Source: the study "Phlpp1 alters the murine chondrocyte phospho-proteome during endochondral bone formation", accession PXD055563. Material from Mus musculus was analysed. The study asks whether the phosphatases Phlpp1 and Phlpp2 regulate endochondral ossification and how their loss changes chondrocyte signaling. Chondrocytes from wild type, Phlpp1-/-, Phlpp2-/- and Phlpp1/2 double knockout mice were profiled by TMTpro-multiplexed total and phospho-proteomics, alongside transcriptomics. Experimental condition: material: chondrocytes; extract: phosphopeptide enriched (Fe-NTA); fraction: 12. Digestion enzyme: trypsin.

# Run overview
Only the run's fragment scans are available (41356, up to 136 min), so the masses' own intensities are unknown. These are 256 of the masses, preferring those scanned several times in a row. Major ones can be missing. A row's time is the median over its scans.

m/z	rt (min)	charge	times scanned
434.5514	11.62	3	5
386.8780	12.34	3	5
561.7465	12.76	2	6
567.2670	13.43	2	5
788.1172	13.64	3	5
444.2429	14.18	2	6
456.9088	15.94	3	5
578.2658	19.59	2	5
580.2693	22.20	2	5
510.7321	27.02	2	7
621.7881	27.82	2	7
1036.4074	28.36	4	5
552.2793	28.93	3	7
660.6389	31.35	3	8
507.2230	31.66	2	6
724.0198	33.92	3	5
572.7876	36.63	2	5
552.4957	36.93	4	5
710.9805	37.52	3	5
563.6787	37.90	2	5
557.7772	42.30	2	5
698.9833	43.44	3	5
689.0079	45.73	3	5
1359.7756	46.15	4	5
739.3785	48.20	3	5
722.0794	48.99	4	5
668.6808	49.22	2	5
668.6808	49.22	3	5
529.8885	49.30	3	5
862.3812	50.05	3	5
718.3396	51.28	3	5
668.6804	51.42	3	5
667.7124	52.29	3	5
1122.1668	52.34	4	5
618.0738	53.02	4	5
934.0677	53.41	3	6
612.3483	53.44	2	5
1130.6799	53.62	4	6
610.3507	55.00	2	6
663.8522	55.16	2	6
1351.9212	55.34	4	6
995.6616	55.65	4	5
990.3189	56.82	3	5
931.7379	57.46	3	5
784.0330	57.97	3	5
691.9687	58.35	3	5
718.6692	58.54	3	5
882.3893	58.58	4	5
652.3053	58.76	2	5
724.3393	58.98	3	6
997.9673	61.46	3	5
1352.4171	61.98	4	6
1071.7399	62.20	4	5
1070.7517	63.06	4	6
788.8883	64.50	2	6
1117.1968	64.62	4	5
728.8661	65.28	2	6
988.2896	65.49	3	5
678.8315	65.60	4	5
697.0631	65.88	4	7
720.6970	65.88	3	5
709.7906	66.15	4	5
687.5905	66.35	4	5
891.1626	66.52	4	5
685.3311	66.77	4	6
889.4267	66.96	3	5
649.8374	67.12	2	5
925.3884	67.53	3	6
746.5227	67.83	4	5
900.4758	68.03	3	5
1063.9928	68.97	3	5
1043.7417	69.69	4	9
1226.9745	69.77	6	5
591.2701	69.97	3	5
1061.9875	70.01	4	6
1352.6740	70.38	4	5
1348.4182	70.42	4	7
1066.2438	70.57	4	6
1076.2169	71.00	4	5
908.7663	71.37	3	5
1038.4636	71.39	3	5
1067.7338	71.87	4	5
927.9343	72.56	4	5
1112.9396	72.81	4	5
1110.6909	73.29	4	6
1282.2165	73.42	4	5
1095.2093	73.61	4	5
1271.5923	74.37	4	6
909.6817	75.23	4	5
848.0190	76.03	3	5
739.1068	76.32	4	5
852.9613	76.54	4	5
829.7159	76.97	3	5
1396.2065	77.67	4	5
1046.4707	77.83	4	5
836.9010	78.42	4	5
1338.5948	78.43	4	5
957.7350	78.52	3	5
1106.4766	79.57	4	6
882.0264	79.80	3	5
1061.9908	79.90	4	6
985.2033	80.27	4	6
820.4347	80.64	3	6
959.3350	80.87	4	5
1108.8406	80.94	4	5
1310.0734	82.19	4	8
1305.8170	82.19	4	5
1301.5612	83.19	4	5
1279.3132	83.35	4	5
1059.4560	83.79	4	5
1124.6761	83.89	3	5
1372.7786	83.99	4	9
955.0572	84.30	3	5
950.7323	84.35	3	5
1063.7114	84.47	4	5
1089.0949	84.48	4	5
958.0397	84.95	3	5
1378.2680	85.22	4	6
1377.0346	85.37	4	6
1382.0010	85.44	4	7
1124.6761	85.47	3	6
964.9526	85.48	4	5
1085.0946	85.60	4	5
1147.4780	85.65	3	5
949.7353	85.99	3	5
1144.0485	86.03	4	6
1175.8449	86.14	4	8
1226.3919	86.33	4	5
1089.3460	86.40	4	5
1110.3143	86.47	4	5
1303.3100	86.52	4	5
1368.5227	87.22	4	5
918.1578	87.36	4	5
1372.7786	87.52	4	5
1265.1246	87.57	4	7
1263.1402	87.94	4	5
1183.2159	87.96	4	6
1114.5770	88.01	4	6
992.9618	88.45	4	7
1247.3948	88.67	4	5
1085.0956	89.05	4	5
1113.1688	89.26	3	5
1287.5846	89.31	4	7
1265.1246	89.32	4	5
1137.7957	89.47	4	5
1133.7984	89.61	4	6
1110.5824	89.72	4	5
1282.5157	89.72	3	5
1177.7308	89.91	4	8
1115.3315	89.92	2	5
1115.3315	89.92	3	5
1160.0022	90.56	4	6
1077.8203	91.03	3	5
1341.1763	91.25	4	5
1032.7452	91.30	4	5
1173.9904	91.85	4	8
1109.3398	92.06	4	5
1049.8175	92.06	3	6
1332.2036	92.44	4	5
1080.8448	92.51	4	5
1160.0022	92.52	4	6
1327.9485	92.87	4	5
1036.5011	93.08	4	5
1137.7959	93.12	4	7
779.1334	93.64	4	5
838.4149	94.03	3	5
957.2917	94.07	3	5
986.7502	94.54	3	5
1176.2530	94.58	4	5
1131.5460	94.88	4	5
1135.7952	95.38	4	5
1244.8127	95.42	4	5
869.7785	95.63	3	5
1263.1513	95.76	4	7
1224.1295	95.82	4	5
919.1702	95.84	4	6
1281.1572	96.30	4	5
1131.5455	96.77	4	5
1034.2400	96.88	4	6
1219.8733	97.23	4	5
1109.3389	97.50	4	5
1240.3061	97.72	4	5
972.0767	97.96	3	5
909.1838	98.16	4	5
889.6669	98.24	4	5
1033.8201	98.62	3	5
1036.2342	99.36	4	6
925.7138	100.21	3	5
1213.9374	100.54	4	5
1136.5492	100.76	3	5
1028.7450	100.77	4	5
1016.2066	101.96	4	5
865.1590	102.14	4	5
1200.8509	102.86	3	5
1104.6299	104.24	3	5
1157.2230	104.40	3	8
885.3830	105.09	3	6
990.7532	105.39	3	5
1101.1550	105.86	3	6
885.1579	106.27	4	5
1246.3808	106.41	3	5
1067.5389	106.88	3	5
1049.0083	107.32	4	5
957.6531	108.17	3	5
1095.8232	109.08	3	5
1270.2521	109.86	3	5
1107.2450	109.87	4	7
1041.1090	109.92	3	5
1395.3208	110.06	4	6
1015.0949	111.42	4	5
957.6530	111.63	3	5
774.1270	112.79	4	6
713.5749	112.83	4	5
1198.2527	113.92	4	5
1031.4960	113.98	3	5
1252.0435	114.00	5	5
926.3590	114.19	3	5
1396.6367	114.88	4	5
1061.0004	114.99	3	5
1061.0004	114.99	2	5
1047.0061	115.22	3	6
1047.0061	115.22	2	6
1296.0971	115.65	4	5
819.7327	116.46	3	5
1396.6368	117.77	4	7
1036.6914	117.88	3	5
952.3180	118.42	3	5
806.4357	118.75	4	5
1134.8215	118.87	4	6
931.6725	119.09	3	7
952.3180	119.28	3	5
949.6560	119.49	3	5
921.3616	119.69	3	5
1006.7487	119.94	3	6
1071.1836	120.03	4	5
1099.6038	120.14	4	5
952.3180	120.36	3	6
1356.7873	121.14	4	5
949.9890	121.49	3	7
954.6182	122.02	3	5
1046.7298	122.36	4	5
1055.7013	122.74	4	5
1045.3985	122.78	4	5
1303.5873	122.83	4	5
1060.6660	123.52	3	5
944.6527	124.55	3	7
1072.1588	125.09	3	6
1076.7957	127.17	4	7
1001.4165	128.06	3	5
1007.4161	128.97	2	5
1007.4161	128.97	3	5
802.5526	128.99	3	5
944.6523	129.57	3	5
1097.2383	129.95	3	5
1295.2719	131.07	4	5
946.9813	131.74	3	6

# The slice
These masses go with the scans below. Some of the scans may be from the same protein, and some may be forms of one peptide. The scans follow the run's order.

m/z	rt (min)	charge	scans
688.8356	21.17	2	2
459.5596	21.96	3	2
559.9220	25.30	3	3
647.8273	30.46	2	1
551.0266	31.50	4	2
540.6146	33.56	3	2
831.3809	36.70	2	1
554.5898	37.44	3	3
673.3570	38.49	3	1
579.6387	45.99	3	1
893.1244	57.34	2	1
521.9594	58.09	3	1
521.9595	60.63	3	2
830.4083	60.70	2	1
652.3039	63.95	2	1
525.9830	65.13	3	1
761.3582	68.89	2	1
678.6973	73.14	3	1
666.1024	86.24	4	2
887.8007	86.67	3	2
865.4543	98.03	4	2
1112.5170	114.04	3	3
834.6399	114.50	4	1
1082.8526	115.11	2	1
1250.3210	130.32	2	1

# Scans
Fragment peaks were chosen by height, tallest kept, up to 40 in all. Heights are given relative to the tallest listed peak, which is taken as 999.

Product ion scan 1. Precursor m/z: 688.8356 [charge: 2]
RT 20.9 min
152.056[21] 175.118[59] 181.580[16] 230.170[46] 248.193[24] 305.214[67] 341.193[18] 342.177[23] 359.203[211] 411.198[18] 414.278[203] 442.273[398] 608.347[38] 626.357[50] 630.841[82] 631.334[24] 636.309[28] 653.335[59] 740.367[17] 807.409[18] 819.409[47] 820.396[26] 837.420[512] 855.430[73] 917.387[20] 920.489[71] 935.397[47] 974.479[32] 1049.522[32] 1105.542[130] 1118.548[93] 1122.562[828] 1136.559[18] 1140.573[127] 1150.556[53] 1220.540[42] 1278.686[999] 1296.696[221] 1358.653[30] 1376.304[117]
Explained peaks:
mz,ion
175.118,y1 +R
359.203,y3 +PS
935.397,y8
442.273,b1 +(tmtpro)-H
626.357,b3 +PS
341.193,y3-H2O
342.177,y3-NH3
653.335,y6-H3PO4
740.367,y7-H3PO4
837.420,y8-H3PO4
917.387,y8-H2O
608.347,b3-H2O
920.489,b6-H3PO4
414.278,a1
305.214,cleaved tag
Matches:
#1 (tmtpro)-HPSPQS(ph)PSR (prob. 0.99)

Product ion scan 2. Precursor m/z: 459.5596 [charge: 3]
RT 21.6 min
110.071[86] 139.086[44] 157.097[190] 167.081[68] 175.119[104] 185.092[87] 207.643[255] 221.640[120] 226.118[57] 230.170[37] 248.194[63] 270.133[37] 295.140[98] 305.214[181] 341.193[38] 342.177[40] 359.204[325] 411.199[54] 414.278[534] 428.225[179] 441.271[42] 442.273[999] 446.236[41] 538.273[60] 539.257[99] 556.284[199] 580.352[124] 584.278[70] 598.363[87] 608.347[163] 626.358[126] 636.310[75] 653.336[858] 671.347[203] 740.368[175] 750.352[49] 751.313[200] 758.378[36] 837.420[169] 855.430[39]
Same neutral mass as scan 1, at another charge. Shared peaks include that scan's b1, b3, y1 and y3.
Explained peaks:
mz,ion
175.119,y1 +R
359.204,y3 +PS
751.313,y6 +PQS(ph)
442.273,b1 +(tmtpro)-H
221.640,b1 2+
626.358,b3 +PS
341.193,y3-H2O
342.177,y3-NH3
428.225,y4-H3PO4
556.284,y5-H3PO4
653.336,y6-H3PO4
740.368,y7-H3PO4
837.420,y8-H3PO4
608.347,b3-H2O
414.278,a1
598.363,a3
157.097,PS-CO internal
167.081,PS-H2O internal
185.092,PS internal
226.118,PQ internal
110.071,imm(H)
305.214,cleaved tag
Matches:
#1 (tmtpro)-HPSPQS(ph)PSR (prob. 0.99)

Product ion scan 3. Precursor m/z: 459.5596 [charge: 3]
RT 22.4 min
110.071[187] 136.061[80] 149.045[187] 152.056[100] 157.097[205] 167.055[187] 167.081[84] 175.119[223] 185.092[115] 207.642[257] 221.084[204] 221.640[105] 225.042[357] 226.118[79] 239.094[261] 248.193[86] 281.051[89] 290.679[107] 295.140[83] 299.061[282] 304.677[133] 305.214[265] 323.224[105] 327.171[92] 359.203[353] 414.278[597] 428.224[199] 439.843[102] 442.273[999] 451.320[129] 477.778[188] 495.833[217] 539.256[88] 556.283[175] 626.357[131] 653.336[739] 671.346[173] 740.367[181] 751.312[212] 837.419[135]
Same precursor as scan 2. Recurring here: that scan's b1, b1 2+, b3, y1, y3 and y6.
Explained peaks:
mz,ion
175.119,y1 +R
359.203,y3 +PS
751.312,y6 +PQS(ph)
442.273,b1 +(tmtpro)-H
221.640,b1 2+
626.357,b3 +PS
428.224,y4-H3PO4
556.283,y5-H3PO4
653.336,y6-H3PO4
327.171,y6-H3PO4 2+
740.367,y7-H3PO4
837.419,y8-H3PO4
304.677,b3-H2O 2+
414.278,a1
157.097,PS-CO internal
167.081,PS-H2O internal
185.092,PS internal
226.118,PQ internal
110.071,imm(H)
305.214,cleaved tag
Matches:
#1 (tmtpro)-HPSPQS(ph)PSR (prob. 0.98)

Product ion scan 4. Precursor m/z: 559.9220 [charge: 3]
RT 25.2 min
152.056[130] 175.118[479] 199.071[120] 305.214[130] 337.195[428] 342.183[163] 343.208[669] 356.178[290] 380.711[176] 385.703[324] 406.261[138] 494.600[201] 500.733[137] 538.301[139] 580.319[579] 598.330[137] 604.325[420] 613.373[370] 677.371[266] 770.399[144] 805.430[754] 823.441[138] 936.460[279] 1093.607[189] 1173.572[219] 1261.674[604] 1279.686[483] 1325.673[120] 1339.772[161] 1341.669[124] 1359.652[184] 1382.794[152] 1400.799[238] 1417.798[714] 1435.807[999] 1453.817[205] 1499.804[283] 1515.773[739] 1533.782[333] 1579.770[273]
Explained peaks:
mz,ion
175.118,y1 +R
343.208,y3 +PA
500.733,b5 2+
580.319,y6-H3PO4
805.430,y8-H3PO4
677.371,b3-H3PO4
936.460,b5-CH4SO
305.214,cleaved tag
Matches:
#1 (tmtpro)-M(ox)RS(ph)PQPAS(ph)PAR (prob. 0.90)

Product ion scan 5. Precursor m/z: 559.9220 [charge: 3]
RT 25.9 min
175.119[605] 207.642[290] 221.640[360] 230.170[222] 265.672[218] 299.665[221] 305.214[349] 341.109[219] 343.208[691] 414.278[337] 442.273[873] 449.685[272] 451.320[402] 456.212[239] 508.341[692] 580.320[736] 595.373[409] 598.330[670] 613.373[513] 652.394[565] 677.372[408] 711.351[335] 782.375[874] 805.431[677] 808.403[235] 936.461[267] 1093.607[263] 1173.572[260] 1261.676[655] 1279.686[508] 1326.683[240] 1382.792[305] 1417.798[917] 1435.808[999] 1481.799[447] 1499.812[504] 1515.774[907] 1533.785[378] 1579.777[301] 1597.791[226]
Explained peaks:
mz,ion
175.119,y1 +R
343.208,y3 +PA
580.320,y6-H3PO4
805.431,y8-H3PO4
677.372,b3-H3PO4
711.351,b3-CH4SO
808.403,b4-CH4SO
936.461,b5-CH4SO
305.214,cleaved tag
Matches:
#1 (tmtpro)-M(ox)RS(ph)PQPAS(ph)PAR (prob. 0.90)

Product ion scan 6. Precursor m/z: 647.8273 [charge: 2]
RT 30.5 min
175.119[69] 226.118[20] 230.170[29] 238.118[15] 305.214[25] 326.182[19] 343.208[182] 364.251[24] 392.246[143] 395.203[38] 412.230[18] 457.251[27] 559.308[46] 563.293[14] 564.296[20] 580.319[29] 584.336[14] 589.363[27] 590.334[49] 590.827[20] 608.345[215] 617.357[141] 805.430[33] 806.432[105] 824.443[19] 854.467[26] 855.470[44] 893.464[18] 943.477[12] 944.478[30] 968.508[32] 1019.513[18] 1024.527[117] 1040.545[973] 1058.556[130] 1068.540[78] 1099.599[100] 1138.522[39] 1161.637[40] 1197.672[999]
Explained peaks:
mz,ion
175.119,y1 +R
343.208,y3 +PA
392.246,b1 +(tmtpro)-S
617.357,b3 +PQ
326.182,y3-NH3
412.230,y4-H3PO4
580.319,y6-H3PO4
805.430,y8-H3PO4
854.467,b6-H3PO4
364.251,a1
589.363,a3
305.214,cleaved tag
Matches:
#1 (tmtpro)-SPQPAS(ph)PAR (prob. 0.99)

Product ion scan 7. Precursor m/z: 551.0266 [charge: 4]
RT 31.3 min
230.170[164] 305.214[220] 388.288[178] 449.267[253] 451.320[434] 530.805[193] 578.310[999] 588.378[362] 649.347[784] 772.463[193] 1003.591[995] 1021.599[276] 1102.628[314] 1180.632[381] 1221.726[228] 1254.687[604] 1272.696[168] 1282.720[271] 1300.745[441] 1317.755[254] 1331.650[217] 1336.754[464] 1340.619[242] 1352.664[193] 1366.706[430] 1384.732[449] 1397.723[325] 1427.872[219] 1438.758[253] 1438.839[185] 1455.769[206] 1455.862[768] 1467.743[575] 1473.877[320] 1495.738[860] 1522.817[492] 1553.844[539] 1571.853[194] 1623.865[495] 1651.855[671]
Explained peaks:
mz,ion
451.320,y1 +K(tmtpro)
588.378,y2 +H
772.463,y4 +PS
1352.664,y9
449.267,b2 +(tmtpro)-SG
578.310,b3 +E
649.347,b4 +A
1254.687,y9-H3PO4
1331.650,b11-H3PO4
305.214,cleaved tag
Matches:
#1 (tmtpro)-SGEAAEGEARS(ph)PSHK(tmtpro) (prob. 0.95)

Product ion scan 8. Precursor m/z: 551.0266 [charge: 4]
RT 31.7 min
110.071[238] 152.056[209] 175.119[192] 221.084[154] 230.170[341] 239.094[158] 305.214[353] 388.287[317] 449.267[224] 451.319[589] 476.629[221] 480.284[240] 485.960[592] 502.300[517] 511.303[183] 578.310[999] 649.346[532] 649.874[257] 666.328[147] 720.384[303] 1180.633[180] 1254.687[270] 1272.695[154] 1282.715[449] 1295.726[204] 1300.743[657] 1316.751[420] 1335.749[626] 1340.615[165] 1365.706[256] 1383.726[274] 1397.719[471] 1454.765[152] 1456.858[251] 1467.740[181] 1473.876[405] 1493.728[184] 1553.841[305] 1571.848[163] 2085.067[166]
The same precursor as scan 7 and at about the same time. The peaks in common include scan 7's b2, b3, b4 and y1.
Explained peaks:
mz,ion
451.319,y1 +K(tmtpro)
449.267,b2 +(tmtpro)-SG
578.310,b3 +E
649.346,b4 +A
720.384,b5 +A
1254.687,y9-H3PO4
1383.726,y10-H3PO4
1454.765,y11-H3PO4
666.328,b11-H3PO4 2+
110.071,imm(H)
305.214,cleaved tag
Matches:
#1 (tmtpro)-SGEAAEGEARS(ph)PSHK(tmtpro) (prob. 0.90)
#2 (tmtpro)-SGEAAEGEARSPS(ph)HK(tmtpro) (prob. 0.10)

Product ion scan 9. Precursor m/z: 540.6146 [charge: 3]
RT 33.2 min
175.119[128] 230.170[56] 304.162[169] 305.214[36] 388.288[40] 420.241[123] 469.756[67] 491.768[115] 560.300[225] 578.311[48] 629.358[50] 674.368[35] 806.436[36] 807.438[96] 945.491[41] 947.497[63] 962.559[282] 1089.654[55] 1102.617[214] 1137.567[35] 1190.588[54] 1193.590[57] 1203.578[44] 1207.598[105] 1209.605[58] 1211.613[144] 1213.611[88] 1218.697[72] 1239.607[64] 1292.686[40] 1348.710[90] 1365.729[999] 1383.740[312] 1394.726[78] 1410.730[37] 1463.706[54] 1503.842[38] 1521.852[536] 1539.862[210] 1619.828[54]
Explained peaks:
mz,ion
175.119,y1 +R
304.162,y2 +E
962.559,y5 +PK(tmtpro)E
420.241,b1 +(tmtpro)-D
1102.617,y7-H3PO4
560.300,b3-H3PO4
1089.654,b5-H3PO4
1218.697,b6-H3PO4
674.368,b7-H3PO4 2+
1619.828,precursor
305.214,cleaved tag
Matches:
#1 (tmtpro)-DAS(ph)PK(tmtpro)EER (prob. 0.99)

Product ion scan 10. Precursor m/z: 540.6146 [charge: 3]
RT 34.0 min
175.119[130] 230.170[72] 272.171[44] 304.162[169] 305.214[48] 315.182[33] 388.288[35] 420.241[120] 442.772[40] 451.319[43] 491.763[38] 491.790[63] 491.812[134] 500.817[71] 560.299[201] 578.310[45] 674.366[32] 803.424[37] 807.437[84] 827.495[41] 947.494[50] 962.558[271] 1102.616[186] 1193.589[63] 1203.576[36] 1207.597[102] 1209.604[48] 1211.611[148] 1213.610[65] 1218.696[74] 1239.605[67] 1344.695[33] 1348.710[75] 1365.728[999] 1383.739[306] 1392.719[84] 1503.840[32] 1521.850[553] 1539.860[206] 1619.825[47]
The same precursor as scan 9. The peaks in common include scan 9's b1, y1, y2 and y5.
Explained peaks:
mz,ion
175.119,y1 +R
304.162,y2 +E
962.558,y5 +PK(tmtpro)E
420.241,b1 +(tmtpro)-D
1102.616,y7-H3PO4
560.299,b3-H3PO4
1218.696,b6-H3PO4
674.366,b7-H3PO4 2+
1619.825,precursor
305.214,cleaved tag
Matches:
#1 (tmtpro)-DAS(ph)PK(tmtpro)EER (prob. 0.99)

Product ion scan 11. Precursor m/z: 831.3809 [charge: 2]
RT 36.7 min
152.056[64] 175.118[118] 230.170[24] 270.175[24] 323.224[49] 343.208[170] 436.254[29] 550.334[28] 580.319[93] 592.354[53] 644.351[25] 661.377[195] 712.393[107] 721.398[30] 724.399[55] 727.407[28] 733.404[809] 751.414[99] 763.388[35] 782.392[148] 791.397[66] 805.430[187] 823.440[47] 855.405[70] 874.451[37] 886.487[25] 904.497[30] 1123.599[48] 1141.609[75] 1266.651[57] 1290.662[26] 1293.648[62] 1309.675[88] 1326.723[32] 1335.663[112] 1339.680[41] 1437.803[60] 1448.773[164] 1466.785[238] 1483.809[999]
Explained peaks:
mz,ion
175.118,y1 +R
343.208,y3 +PA
436.254,b1 +(tmtpro)-M
592.354,b2 +R
580.319,y6-H3PO4
805.430,y8-H3PO4
661.377,b3-H3PO4
886.487,b5-H3PO4
782.392,precursor-H3PO4 2+
Matches:
#1 (tmtpro)-MRS(ph)PQPAS(ph)PAR (prob. 0.99)

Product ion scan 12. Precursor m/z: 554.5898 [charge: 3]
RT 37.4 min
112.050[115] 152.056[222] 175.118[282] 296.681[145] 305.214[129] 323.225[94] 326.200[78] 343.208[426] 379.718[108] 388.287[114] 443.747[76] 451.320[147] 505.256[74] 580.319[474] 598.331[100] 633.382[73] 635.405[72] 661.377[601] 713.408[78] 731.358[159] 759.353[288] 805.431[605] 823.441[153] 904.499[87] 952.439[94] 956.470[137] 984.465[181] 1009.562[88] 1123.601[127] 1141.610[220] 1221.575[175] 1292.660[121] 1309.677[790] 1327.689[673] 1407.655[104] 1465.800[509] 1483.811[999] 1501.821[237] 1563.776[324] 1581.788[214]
Compared with scan 6, this peptide measures about 367.11 Da heavier. Recurring here: that scan's y1 and y3. Shifted by that mass: that scan's b1 to 759.353 (b3 here), b3 to 984.465 (b5 here).
Explained peaks:
mz,ion
175.118,y1 +R
343.208,y3 +PA
296.681,b2 2+ +(tmtpro)-MR
759.353,b3 +S(ph)
984.465,b5 +PQ
580.319,y6-H3PO4
805.431,y8-H3PO4
661.377,b3-H3PO4
379.718,b4-H3PO4 2+
443.747,b5-H3PO4 2+
1221.575,b8-H3PO4
731.358,a3
956.470,a5
305.214,cleaved tag
Matches:
#1 (tmtpro)-MRS(ph)PQPAS(ph)PAR (prob. 0.99)

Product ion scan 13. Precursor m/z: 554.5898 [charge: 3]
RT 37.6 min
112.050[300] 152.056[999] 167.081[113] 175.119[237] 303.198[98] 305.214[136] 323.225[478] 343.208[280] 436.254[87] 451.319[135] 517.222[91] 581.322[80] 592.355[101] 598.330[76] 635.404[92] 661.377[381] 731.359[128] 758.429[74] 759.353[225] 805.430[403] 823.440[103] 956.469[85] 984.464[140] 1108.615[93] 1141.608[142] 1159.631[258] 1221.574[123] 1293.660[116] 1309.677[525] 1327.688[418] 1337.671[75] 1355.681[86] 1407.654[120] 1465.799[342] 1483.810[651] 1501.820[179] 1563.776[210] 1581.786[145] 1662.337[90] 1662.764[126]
The same precursor as scan 12 and at about the same time. The peaks in common include scan 12's b3, b5, y1 and y3.
Explained peaks:
mz,ion
175.119,y1 +R
343.208,y3 +PA
436.254,b1 +(tmtpro)-M
592.355,b2 +R
759.353,b3 +S(ph)
984.464,b5 +PQ
805.430,y8-H3PO4
661.377,b3-H3PO4
758.429,b4-H3PO4
1221.574,b8-H3PO4
731.359,a3
956.469,a5
305.214,cleaved tag
Matches:
#1 (tmtpro)-MRS(ph)PQPAS(ph)PAR (prob. 0.99)

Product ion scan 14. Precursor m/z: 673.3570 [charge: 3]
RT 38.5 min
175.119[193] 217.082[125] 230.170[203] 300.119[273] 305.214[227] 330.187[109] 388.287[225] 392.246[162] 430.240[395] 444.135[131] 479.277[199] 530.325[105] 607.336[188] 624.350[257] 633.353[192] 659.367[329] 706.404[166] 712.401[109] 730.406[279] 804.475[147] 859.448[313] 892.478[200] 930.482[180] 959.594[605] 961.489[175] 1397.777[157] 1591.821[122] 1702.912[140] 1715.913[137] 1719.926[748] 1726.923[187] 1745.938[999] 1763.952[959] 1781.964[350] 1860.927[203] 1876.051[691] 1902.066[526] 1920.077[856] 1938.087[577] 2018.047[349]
Explained peaks:
mz,ion
175.119,y1 +R
430.240,y4 +PSA
959.594,y6 +PK(tmtpro)
392.246,b1 +(tmtpro)-S
479.277,b2 +S
633.353,b4 +PG
961.489,b8-H3PO4
2018.047,precursor
305.214,cleaved tag
Matches:
#1 (tmtpro)-SSPGTGTS(ph)PK(tmtpro)PSAR (prob. 0.90)
#2 (tmtpro)-SSPGTGT(ph)SPK(tmtpro)PSAR (prob. 0.05)

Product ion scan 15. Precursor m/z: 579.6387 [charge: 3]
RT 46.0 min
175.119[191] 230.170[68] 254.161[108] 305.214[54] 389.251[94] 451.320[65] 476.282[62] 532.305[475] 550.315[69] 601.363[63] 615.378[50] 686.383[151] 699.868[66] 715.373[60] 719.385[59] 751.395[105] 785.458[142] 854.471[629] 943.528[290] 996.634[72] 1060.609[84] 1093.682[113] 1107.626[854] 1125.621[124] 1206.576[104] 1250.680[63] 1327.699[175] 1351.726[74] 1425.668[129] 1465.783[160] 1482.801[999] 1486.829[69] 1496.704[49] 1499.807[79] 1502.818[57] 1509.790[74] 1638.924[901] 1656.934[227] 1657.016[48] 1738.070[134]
Explained peaks:
mz,ion
175.119,y1 +R
389.251,y3 +TL
686.383,y6 +PAE
854.471,y8 +PA
1107.626,y10 +PR
532.305,b3-H3PO4
785.458,b5-H3PO4
1250.680,b10-H3PO4
1351.726,b11-H3PO4
305.214,cleaved tag
Matches:
#1 (tmtpro)-SAS(ph)PRPAPAETLR (prob. 0.95)

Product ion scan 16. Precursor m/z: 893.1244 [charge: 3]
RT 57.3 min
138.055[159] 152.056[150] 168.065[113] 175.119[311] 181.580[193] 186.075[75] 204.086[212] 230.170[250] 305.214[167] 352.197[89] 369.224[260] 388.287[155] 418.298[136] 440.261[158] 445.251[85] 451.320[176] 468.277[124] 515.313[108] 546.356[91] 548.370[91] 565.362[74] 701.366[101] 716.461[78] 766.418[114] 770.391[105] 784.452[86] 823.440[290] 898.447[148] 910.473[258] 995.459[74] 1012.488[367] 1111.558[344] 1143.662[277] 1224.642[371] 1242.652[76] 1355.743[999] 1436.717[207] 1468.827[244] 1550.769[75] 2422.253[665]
Explained peaks:
mz,ion
175.119,y1 +R
445.251,y4 +AQA
701.366,y6 +QQ
468.277,b1 +(tmtpro)-Y
515.313,b3 2+ +K(tmtpro)E
1143.662,b4 +N
1355.743,b6 +PD
1468.827,b7 +I
784.452,b8 2+ +V
770.391,y7-H3PO4
898.447,y8-H3PO4
1012.488,y9-H3PO4
1111.558,y10-H3PO4
1224.642,y11-H3PO4
1436.717,y13-H3PO4
1550.769,y14-H3PO4
305.214,cleaved tag
Matches:
#1 (tmtpro)-YK(tmtpro)ENPDIVNQS(ph)QQAQAR (prob. 0.99)

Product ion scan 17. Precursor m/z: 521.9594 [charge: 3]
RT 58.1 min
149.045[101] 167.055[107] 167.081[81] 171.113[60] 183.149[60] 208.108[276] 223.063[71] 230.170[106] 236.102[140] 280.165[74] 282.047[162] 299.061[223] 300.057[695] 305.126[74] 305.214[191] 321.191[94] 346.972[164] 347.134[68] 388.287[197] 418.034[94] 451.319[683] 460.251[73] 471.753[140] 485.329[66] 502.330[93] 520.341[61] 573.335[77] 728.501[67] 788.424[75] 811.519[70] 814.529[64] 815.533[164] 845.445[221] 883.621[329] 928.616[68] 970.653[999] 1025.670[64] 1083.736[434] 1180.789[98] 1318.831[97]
Explained peaks:
mz,ion
451.319,y1 +K(tmtpro)
883.621,y2 +K(tmtpro)
970.653,y3 +S
1083.736,y4 +L
1180.789,y5 +P
305.214,cleaved tag
Matches:
#1 (ac)-SSS(ph)PLSK(tmtpro)K(tmtpro) (prob. 0.55)
#2 (ac)-SS(ph)SPLSK(tmtpro)K(tmtpro) (prob. 0.20)
#3 (ac)-S(ph)SSPLSK(tmtpro)K(tmtpro) (prob. 0.20)

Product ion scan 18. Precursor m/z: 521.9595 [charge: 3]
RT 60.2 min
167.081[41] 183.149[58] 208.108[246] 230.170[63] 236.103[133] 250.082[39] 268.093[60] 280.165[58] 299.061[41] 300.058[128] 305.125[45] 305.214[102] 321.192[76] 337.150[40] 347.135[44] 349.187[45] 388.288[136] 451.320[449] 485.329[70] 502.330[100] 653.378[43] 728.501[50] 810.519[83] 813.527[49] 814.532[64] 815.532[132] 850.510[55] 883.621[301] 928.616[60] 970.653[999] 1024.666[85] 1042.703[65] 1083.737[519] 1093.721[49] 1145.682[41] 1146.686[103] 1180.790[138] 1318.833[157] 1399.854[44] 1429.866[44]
Explained peaks:
mz,ion
451.320,y1 +K(tmtpro)
883.621,y2 +K(tmtpro)
970.653,y3 +S
1083.737,y4 +L
1180.790,y5 +P
305.214,cleaved tag
Matches:
#1 (ac)-SSS(ph)PLSK(tmtpro)K(tmtpro) (prob. 0.55)
#2 (ac)-S(ph)SSPLSK(tmtpro)K(tmtpro) (prob. 0.20)
#3 (ac)-SS(ph)SPLSK(tmtpro)K(tmtpro) (prob. 0.20)

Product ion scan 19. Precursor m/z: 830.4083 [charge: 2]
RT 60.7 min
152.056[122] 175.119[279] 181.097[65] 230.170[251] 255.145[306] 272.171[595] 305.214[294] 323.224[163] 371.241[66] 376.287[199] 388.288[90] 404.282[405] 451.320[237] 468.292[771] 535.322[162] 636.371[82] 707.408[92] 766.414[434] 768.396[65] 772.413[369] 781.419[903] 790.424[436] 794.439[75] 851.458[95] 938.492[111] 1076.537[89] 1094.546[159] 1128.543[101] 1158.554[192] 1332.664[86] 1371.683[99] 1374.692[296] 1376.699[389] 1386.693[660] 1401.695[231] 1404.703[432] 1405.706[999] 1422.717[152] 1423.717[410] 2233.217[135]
Explained peaks:
mz,ion
175.119,y1 +R
272.171,y2 +P
371.241,y3 +V
468.292,y4 +P
404.282,b1 +(tmtpro)-V
535.322,b2 +M
636.371,b3 +T
707.408,b4 +A
794.439,b5 +S
851.458,b6 +G
938.492,b7 +S
255.145,y2-NH3
768.396,y8-H3PO4
1158.554,y12-H3PO4
1094.546,b9-H3PO4
376.287,a1
781.419,precursor-H3PO4 2+
305.214,cleaved tag
Matches:
#1 (tmtpro)-VMTASGSSS(ph)PVPR (prob. 0.90)
#2 (tmtpro)-VMTASGSS(ph)SPVPR (prob. 0.10)

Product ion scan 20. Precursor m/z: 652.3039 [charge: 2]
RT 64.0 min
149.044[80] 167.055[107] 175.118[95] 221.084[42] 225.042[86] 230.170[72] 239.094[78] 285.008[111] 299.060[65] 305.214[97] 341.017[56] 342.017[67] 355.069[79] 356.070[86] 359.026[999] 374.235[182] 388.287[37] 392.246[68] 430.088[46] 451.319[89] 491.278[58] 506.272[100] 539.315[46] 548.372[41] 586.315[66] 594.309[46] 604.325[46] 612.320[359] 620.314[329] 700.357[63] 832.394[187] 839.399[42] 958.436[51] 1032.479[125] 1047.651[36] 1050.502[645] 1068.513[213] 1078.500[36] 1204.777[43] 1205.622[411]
Explained peaks:
mz,ion
175.118,y1 +R
506.272,y4 +PFS
620.314,y5 +N
832.394,y7 +PD
586.315,b3-H3PO4
700.357,b4-H3PO4
305.214,cleaved tag
Matches:
#1 (tmtpro)-S(ph)PDNPFSR (prob. 0.99)

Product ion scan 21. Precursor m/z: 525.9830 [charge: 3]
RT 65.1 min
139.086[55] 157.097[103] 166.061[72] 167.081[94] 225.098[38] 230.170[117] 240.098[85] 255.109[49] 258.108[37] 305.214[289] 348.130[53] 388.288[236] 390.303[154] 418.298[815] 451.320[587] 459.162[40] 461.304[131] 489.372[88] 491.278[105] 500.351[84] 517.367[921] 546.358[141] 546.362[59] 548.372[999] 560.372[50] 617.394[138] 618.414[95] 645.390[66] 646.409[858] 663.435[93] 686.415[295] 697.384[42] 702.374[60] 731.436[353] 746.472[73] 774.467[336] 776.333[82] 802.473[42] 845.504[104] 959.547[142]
Explained peaks:
mz,ion
451.320,y1 +K(tmtpro)
548.372,y2 +P
959.547,y7
418.298,b1 +(tmtpro)-L
546.358,b2 +Q
617.394,b3 +A
645.390,y4-NH3
390.303,a1
305.214,cleaved tag
Matches:
#1 (tmtpro)-LQAEAPGGPK(tmtpro) (prob. 0.65)

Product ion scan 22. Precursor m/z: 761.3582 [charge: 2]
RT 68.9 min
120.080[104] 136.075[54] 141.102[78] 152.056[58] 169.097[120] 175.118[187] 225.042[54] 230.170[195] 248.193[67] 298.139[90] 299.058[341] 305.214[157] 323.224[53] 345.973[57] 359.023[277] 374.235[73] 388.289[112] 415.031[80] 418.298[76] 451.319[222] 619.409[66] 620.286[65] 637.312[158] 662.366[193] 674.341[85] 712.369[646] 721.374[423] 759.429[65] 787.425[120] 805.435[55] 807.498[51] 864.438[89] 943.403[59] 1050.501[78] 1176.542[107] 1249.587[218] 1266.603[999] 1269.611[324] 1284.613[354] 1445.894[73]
Explained peaks:
mz,ion
175.118,y1 +R
637.312,y5
864.438,y7 +NI
1050.501,y9 +GE
620.286,y5-NH3
674.341,b4-H3PO4
787.425,b5-H3PO4
712.369,precursor-H3PO4 2+
136.075,imm(Y)
305.214,cleaved tag
Matches:
#1 (tmtpro)-S(ph)GENIPMAYR (prob. 0.99)

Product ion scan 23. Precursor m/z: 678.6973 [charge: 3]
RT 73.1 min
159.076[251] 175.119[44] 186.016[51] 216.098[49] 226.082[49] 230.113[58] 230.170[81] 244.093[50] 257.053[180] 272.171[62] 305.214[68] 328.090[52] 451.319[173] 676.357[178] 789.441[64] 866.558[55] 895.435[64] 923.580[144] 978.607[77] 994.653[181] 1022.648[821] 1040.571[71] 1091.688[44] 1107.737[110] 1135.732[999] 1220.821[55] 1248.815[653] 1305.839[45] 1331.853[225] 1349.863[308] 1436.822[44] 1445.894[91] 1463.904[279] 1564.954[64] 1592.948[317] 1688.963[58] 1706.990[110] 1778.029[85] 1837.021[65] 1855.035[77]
Explained peaks:
mz,ion
186.016,y1 +S(ph)
257.053,y2 +A
328.090,y3 +A
866.558,b2 +(tmtpro)-K(tmtpro)E
923.580,b3 +G
1022.648,b4 +V
1135.732,b5 +I
1248.815,b6 +L
1349.863,b7 +T
1463.904,b8 +N
1592.948,b9 +E
1706.990,b10 +N
1778.029,b11 +A
159.076,y2-H3PO4
230.113,y3-H3PO4
1331.853,b7-H2O
1445.894,b8-H2O
994.653,a4
1107.737,a5
1220.821,a6
1564.954,a9
216.098,TN internal
226.082,NE-H2O internal
244.093,NE internal
305.214,cleaved tag
Matches:
#1 (tmtpro)-K(tmtpro)EGVILTNENAAS(ph) (prob. 0.99)

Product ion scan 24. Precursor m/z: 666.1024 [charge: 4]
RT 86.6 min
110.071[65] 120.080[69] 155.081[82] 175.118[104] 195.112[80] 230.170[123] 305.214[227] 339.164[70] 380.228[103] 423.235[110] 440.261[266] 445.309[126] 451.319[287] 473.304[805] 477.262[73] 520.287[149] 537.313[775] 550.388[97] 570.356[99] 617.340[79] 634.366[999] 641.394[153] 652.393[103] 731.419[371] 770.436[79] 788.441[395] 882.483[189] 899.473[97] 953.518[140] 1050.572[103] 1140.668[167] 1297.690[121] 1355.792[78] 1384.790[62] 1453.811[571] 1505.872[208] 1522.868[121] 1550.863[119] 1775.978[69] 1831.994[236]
Explained peaks:
mz,ion
175.118,y1 +R
440.261,y4 +PPA
537.313,y5 +P
634.366,y6 +P
731.419,y7 +P
788.441,y8 +G
473.304,b2 +(tmtpro)-PA
570.356,b3 +P
641.394,b4 +A
770.436,b5 +E
1140.668,b8 +TLR
1384.790,b10 +PF
423.235,y4-NH3
520.287,y5-NH3
617.340,y6-NH3
899.473,y9-NH3
1453.811,b11-H3PO4
1550.863,b12-H3PO4
1775.978,b14-H3PO4
445.309,a2
155.081,GP internal
195.112,PP internal
120.080,imm(F)
305.214,cleaved tag
Matches:
#1 (tmtpro)-PAPAETLRPFS(ph)PPQGPPPPPAR (prob. 0.98)

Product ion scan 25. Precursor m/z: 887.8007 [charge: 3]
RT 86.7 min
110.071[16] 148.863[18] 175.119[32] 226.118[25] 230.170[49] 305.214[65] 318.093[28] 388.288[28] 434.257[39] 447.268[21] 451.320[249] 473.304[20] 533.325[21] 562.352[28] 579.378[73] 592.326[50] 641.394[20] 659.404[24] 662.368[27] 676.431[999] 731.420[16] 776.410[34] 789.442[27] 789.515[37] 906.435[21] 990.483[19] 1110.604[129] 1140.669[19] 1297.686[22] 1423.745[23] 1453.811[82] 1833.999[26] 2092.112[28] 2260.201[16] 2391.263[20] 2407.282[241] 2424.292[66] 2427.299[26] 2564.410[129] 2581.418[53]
Same neutral mass as scan 24, at another charge and at about the same time. Recurring here: that scan's b2, b4, b8, y1 and y7.
Explained peaks:
mz,ion
175.119,y1 +R
731.420,y7
1110.604,y11
473.304,b2 +(tmtpro)-PA
641.394,b4 +PA
1140.669,b8
1423.745,y14-H3PO4
1453.811,b11-H3PO4
305.214,cleaved tag
Matches:
#1 (tmtpro)-PAPAETLRPFS(ph)PPQGPPPPPAR (prob. 0.90)

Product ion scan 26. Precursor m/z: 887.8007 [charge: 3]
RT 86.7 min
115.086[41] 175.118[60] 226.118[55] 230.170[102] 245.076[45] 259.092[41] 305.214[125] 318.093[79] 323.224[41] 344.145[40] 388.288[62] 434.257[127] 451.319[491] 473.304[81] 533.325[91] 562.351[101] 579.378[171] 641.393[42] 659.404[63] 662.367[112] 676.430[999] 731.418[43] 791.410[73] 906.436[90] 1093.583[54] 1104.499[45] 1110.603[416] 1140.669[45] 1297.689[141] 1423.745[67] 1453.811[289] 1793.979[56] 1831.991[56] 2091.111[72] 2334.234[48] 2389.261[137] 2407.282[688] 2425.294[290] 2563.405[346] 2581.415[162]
Same precursor as scan 25 and at about the same time. Recurring here: that scan's b2, b4, b8, y1, y7 and y11.
Explained peaks:
mz,ion
175.118,y1 +R
731.418,y7
1110.603,y11
473.304,b2 +(tmtpro)-PA
641.393,b4 +PA
1140.669,b8
1093.583,y11-NH3
1423.745,y14-H3PO4
1793.979,y17-H3PO4
2091.111,y20-H3PO4
1453.811,b11-H3PO4
305.214,cleaved tag
Matches:
#1 (tmtpro)-PAPAETLRPFS(ph)PPQGPPPPPAR (prob. 0.90)

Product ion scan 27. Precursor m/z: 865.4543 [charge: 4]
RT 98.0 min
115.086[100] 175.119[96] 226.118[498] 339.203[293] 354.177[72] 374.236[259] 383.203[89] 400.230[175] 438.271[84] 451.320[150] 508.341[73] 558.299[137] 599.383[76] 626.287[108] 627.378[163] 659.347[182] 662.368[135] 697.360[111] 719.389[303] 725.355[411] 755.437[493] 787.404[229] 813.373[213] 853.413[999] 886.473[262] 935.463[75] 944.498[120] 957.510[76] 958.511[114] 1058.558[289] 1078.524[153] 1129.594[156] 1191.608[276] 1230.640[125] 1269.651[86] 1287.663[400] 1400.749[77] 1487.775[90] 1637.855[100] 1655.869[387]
Explained peaks:
mz,ion
175.119,y1 +R
400.230,y3 +PQ
558.299,y5 +GT
659.347,y6 +T
787.404,y7 +Q
886.473,y8 +V
957.510,y9 +A
1058.558,y10 +T
1129.594,y11 +A
1230.640,y12 +T
1287.663,y13 +G
1400.749,y14 +L
1487.775,y15 +S
1655.869,y17 +PA
626.287,b3 +(tmtpro)-S(ph)PG
725.355,b4 +V
853.413,b5 +Q
1078.524,b7 +PQ
1191.608,b8 +L
383.203,y3-NH3
1269.651,y13-H2O
1637.855,y17-H2O
627.378,b4-H3PO4
755.437,b5-H3PO4
697.360,a4
226.118,QP internal
339.203,PQL internal
354.177,QPQ internal
438.271,PQLV internal
Matches:
#1 (tmtpro)-S(ph)PGVQPQLVLGGSAQPASLGTATAVQTGTPQR (prob. 0.99)

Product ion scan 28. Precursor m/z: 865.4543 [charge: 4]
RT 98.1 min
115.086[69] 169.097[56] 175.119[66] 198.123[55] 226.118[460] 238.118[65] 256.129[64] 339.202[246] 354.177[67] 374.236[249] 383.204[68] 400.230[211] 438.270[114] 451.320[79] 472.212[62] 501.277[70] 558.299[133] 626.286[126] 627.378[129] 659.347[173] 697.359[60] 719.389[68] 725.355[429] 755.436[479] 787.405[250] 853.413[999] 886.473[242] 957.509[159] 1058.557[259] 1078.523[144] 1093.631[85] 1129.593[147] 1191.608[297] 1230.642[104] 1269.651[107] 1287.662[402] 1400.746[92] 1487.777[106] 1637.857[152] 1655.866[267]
The same precursor as scan 27 and at about the same time. Recurring here: scan 27's y9, y10, y11, y12, y13, y14, y15 and y17.
Explained peaks:
mz,ion
175.119,y1 +R
400.230,y3 +PQ
501.277,y4 +T
558.299,y5 +G
659.347,y6 +T
787.405,y7 +Q
886.473,y8 +V
957.509,y9 +A
1058.557,y10 +T
1129.593,y11 +A
1230.642,y12 +T
1287.662,y13 +G
1400.746,y14 +L
1487.777,y15 +S
1655.866,y17 +PA
472.212,b1 +(tmtpro)-S(ph)
626.286,b3 +PG
725.355,b4 +V
853.413,b5 +Q
1078.523,b7 +PQ
1191.608,b8 +L
383.204,y3-NH3
1269.651,y13-H2O
1637.857,y17-H2O
627.378,b4-H3PO4
755.436,b5-H3PO4
1093.631,b8-H3PO4
697.359,a4
169.097,PA internal
198.123,QP-CO internal
226.118,QP internal
238.118,PAS-H2O internal
256.129,PAS internal
339.202,PQL internal
354.177,QPQ internal
438.270,PQLV internal
Matches:
#1 (tmtpro)-S(ph)PGVQPQLVLGGSAQPASLGTATAVQTGTPQR (prob. 0.99)

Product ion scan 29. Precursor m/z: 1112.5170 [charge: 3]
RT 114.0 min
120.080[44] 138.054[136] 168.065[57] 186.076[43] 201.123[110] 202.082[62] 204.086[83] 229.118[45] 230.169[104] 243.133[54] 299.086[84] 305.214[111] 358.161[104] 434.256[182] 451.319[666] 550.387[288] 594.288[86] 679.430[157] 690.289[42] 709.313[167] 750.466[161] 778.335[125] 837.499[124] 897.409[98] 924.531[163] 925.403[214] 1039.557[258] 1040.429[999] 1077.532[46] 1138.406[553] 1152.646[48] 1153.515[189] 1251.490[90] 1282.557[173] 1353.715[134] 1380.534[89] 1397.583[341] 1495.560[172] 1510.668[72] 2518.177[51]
Explained peaks:
mz,ion
451.319,y1 +K(tmtpro)
550.387,y2 +V
679.430,y3 +E
750.466,y4 +A
837.499,y5 +S
924.531,y6 +S
1039.557,y7 +D
1152.646,y8 +I
1353.715,y10 +SN
434.256,b1 +(tmtpro)-E
594.288,b2 +C(cam)
709.313,b3 +D
1138.406,b6 +S(ph)FD
1251.490,b7 +L
1380.534,b8 +E
1495.560,b9 +D
778.335,b4-H3PO4
925.403,b5-H3PO4
1040.429,b6-H3PO4
1153.515,b7-H3PO4
1282.557,b8-H3PO4
1397.583,b9-H3PO4
1510.668,b10-H3PO4
201.123,LS internal
202.082,SN internal
229.118,DL internal
243.133,LE internal
358.161,DLE internal
120.080,imm(F)
305.214,cleaved tag
Matches:
#1 (tmtpro)-EC(cam)DS(ph)FDLEDLSTSVSNIDSSAEVK(tmtpro) (prob. 0.99)

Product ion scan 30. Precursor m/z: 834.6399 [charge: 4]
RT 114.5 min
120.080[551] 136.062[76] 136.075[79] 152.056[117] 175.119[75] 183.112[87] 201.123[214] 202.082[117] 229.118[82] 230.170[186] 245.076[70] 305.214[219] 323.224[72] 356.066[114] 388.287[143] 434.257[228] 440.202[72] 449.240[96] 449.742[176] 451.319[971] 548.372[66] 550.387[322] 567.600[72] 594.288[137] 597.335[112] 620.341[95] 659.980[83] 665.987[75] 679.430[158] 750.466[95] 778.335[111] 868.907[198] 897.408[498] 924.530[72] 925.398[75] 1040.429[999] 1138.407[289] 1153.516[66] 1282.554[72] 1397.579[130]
Same neutral mass as scan 29, in a different charge state and at about the same time. The peaks in common include that scan's b1, b2, b6, y1, y2, y3, y4 and y6.
Explained peaks:
mz,ion
451.319,y1 +K(tmtpro)
550.387,y2 +V
679.430,y3 +E
750.466,y4 +A
924.530,y6 +SS
434.257,b1 +(tmtpro)-E
594.288,b2 +C(cam)
1138.407,b6
778.335,b4-H3PO4
925.398,b5-H3PO4
1040.429,b6-H3PO4
1153.516,b7-H3PO4
1282.554,b8-H3PO4
1397.579,b9-H3PO4
183.112,LS-H2O internal
201.123,LS internal
202.082,SN internal
229.118,DL internal
245.076,ED internal
120.080,imm(F)
305.214,cleaved tag
Matches:
#1 (tmtpro)-EC(cam)DS(ph)FDLEDLSTSVSNIDSSAEVK(tmtpro) (prob. 0.99)

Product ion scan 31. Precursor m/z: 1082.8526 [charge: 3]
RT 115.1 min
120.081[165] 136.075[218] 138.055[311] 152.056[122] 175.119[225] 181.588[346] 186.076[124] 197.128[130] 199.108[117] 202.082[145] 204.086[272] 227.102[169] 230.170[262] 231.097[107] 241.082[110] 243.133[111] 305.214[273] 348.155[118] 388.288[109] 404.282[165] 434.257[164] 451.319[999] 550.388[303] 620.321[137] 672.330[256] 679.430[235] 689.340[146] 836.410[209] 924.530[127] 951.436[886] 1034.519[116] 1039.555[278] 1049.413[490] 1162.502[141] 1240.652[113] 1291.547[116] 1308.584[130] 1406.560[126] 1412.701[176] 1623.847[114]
Explained peaks:
mz,ion
451.319,y1 +K(tmtpro)
550.388,y2 +V
679.430,y3 +E
924.530,y6 +SSA
1039.555,y7 +D
434.257,b1 +(tmtpro)-E
1049.413,b6
1162.502,b7 +L
1406.560,b9 +ED
1623.847,y13-NH3
1034.519,y17-NH3 2+
120.081,imm(F)
305.214,cleaved tag
Matches:
#1 (tmtpro)-EC(triox)DSFDLEDLSTSVSNIDSSAEVK(tmtpro) (prob. 0.35)

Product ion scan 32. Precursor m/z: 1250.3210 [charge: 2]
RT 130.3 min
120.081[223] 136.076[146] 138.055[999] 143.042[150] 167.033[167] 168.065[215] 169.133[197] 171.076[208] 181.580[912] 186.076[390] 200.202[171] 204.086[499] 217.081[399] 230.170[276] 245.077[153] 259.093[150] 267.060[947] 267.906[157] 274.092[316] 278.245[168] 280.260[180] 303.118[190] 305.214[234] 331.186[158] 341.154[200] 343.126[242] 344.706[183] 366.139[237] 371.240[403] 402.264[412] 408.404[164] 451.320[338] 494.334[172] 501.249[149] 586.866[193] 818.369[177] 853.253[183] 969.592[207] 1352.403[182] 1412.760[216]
Explained peaks: -
Matches: none found

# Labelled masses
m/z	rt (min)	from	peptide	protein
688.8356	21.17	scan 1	(tmtpro)-HPSPQS(ph)PSR	Synpo
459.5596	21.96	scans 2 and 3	(tmtpro)-HPSPQS(ph)PSR	Synpo
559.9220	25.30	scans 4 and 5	(tmtpro)-M(ox)RS(ph)PQPAS(ph)PAR	Synpo
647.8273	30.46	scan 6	(tmtpro)-SPQPAS(ph)PAR	Synpo
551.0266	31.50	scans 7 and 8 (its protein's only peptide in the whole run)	(tmtpro)-SGEAAEGEARS(ph)PSHK(tmtpro)	Cbx4 (rests on one peptide)
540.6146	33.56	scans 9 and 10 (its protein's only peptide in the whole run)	(tmtpro)-DAS(ph)PK(tmtpro)EER	Ddx23 (rests on one peptide)
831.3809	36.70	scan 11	(tmtpro)-MRS(ph)PQPAS(ph)PAR	Synpo
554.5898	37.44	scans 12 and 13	(tmtpro)-MRS(ph)PQPAS(ph)PAR	Synpo
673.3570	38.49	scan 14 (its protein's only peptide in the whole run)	(tmtpro)-SSPGTGTS(ph)PK(tmtpro)PSAR (site uncertain)	Arhgap17 (rests on one peptide)
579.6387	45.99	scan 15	(tmtpro)-SAS(ph)PRPAPAETLR	Synpo
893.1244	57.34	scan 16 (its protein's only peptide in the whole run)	(tmtpro)-YK(tmtpro)ENPDIVNQS(ph)QQAQAR	Arih2 (rests on one peptide)
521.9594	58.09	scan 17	(ac)-SSS(ph)PLSK(tmtpro)K(tmtpro) (site uncertain)	Uba1
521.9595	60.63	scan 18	(ac)-SSS(ph)PLSK(tmtpro)K(tmtpro) (site uncertain)	Uba1
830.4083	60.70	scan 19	(tmtpro)-VMTASGSSS(ph)PVPR (site uncertain)	Synpo
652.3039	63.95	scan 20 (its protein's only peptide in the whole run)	(tmtpro)-S(ph)PDNPFSR	Ttf2 (rests on one peptide)
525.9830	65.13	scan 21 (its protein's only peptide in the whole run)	(tmtpro)-LQAEAPGGPK(tmtpro) (uncertain)	Card14, if the peptide is right (rests on one peptide)
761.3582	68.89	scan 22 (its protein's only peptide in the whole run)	(tmtpro)-S(ph)GENIPMAYR	Tgm1 (rests on one peptide)
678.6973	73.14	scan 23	(tmtpro)-K(tmtpro)EGVILTNENAAS(ph)	Nsun2
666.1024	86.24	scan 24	(tmtpro)-PAPAETLRPFS(ph)PPQGPPPPPAR	Synpo
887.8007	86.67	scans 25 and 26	(tmtpro)-PAPAETLRPFS(ph)PPQGPPPPPAR	Synpo
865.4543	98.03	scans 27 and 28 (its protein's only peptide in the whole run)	(tmtpro)-S(ph)PGVQPQLVLGGSAQPASLGTATAVQTGTPQR	Taf4 (rests on one peptide)
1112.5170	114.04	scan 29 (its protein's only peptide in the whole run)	(tmtpro)-EC(cam)DS(ph)FDLEDLSTSVSNIDSSAEVK(tmtpro)	Thada (rests on one peptide)
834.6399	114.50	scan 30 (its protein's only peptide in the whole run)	(tmtpro)-EC(cam)DS(ph)FDLEDLSTSVSNIDSSAEVK(tmtpro)	Thada (rests on one peptide)
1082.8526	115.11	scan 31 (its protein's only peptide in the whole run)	(tmtpro)-EC(triox)DSFDLEDLSTSVSNIDSSAEVK(tmtpro) (only a guess)	Thada, if the peptide is right (rests on one peptide)
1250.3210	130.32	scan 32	no label	-

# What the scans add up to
- Scans 1, 2, 3, 4, 5, 6, 11, 12, 13, 15, 19, 24, 25 and 26: 6 peptides of Synaptopodin (Synpo, E9Q3E2). These scans cover residues 110-122, 225-233 and 973-1010 of its 1100 residues.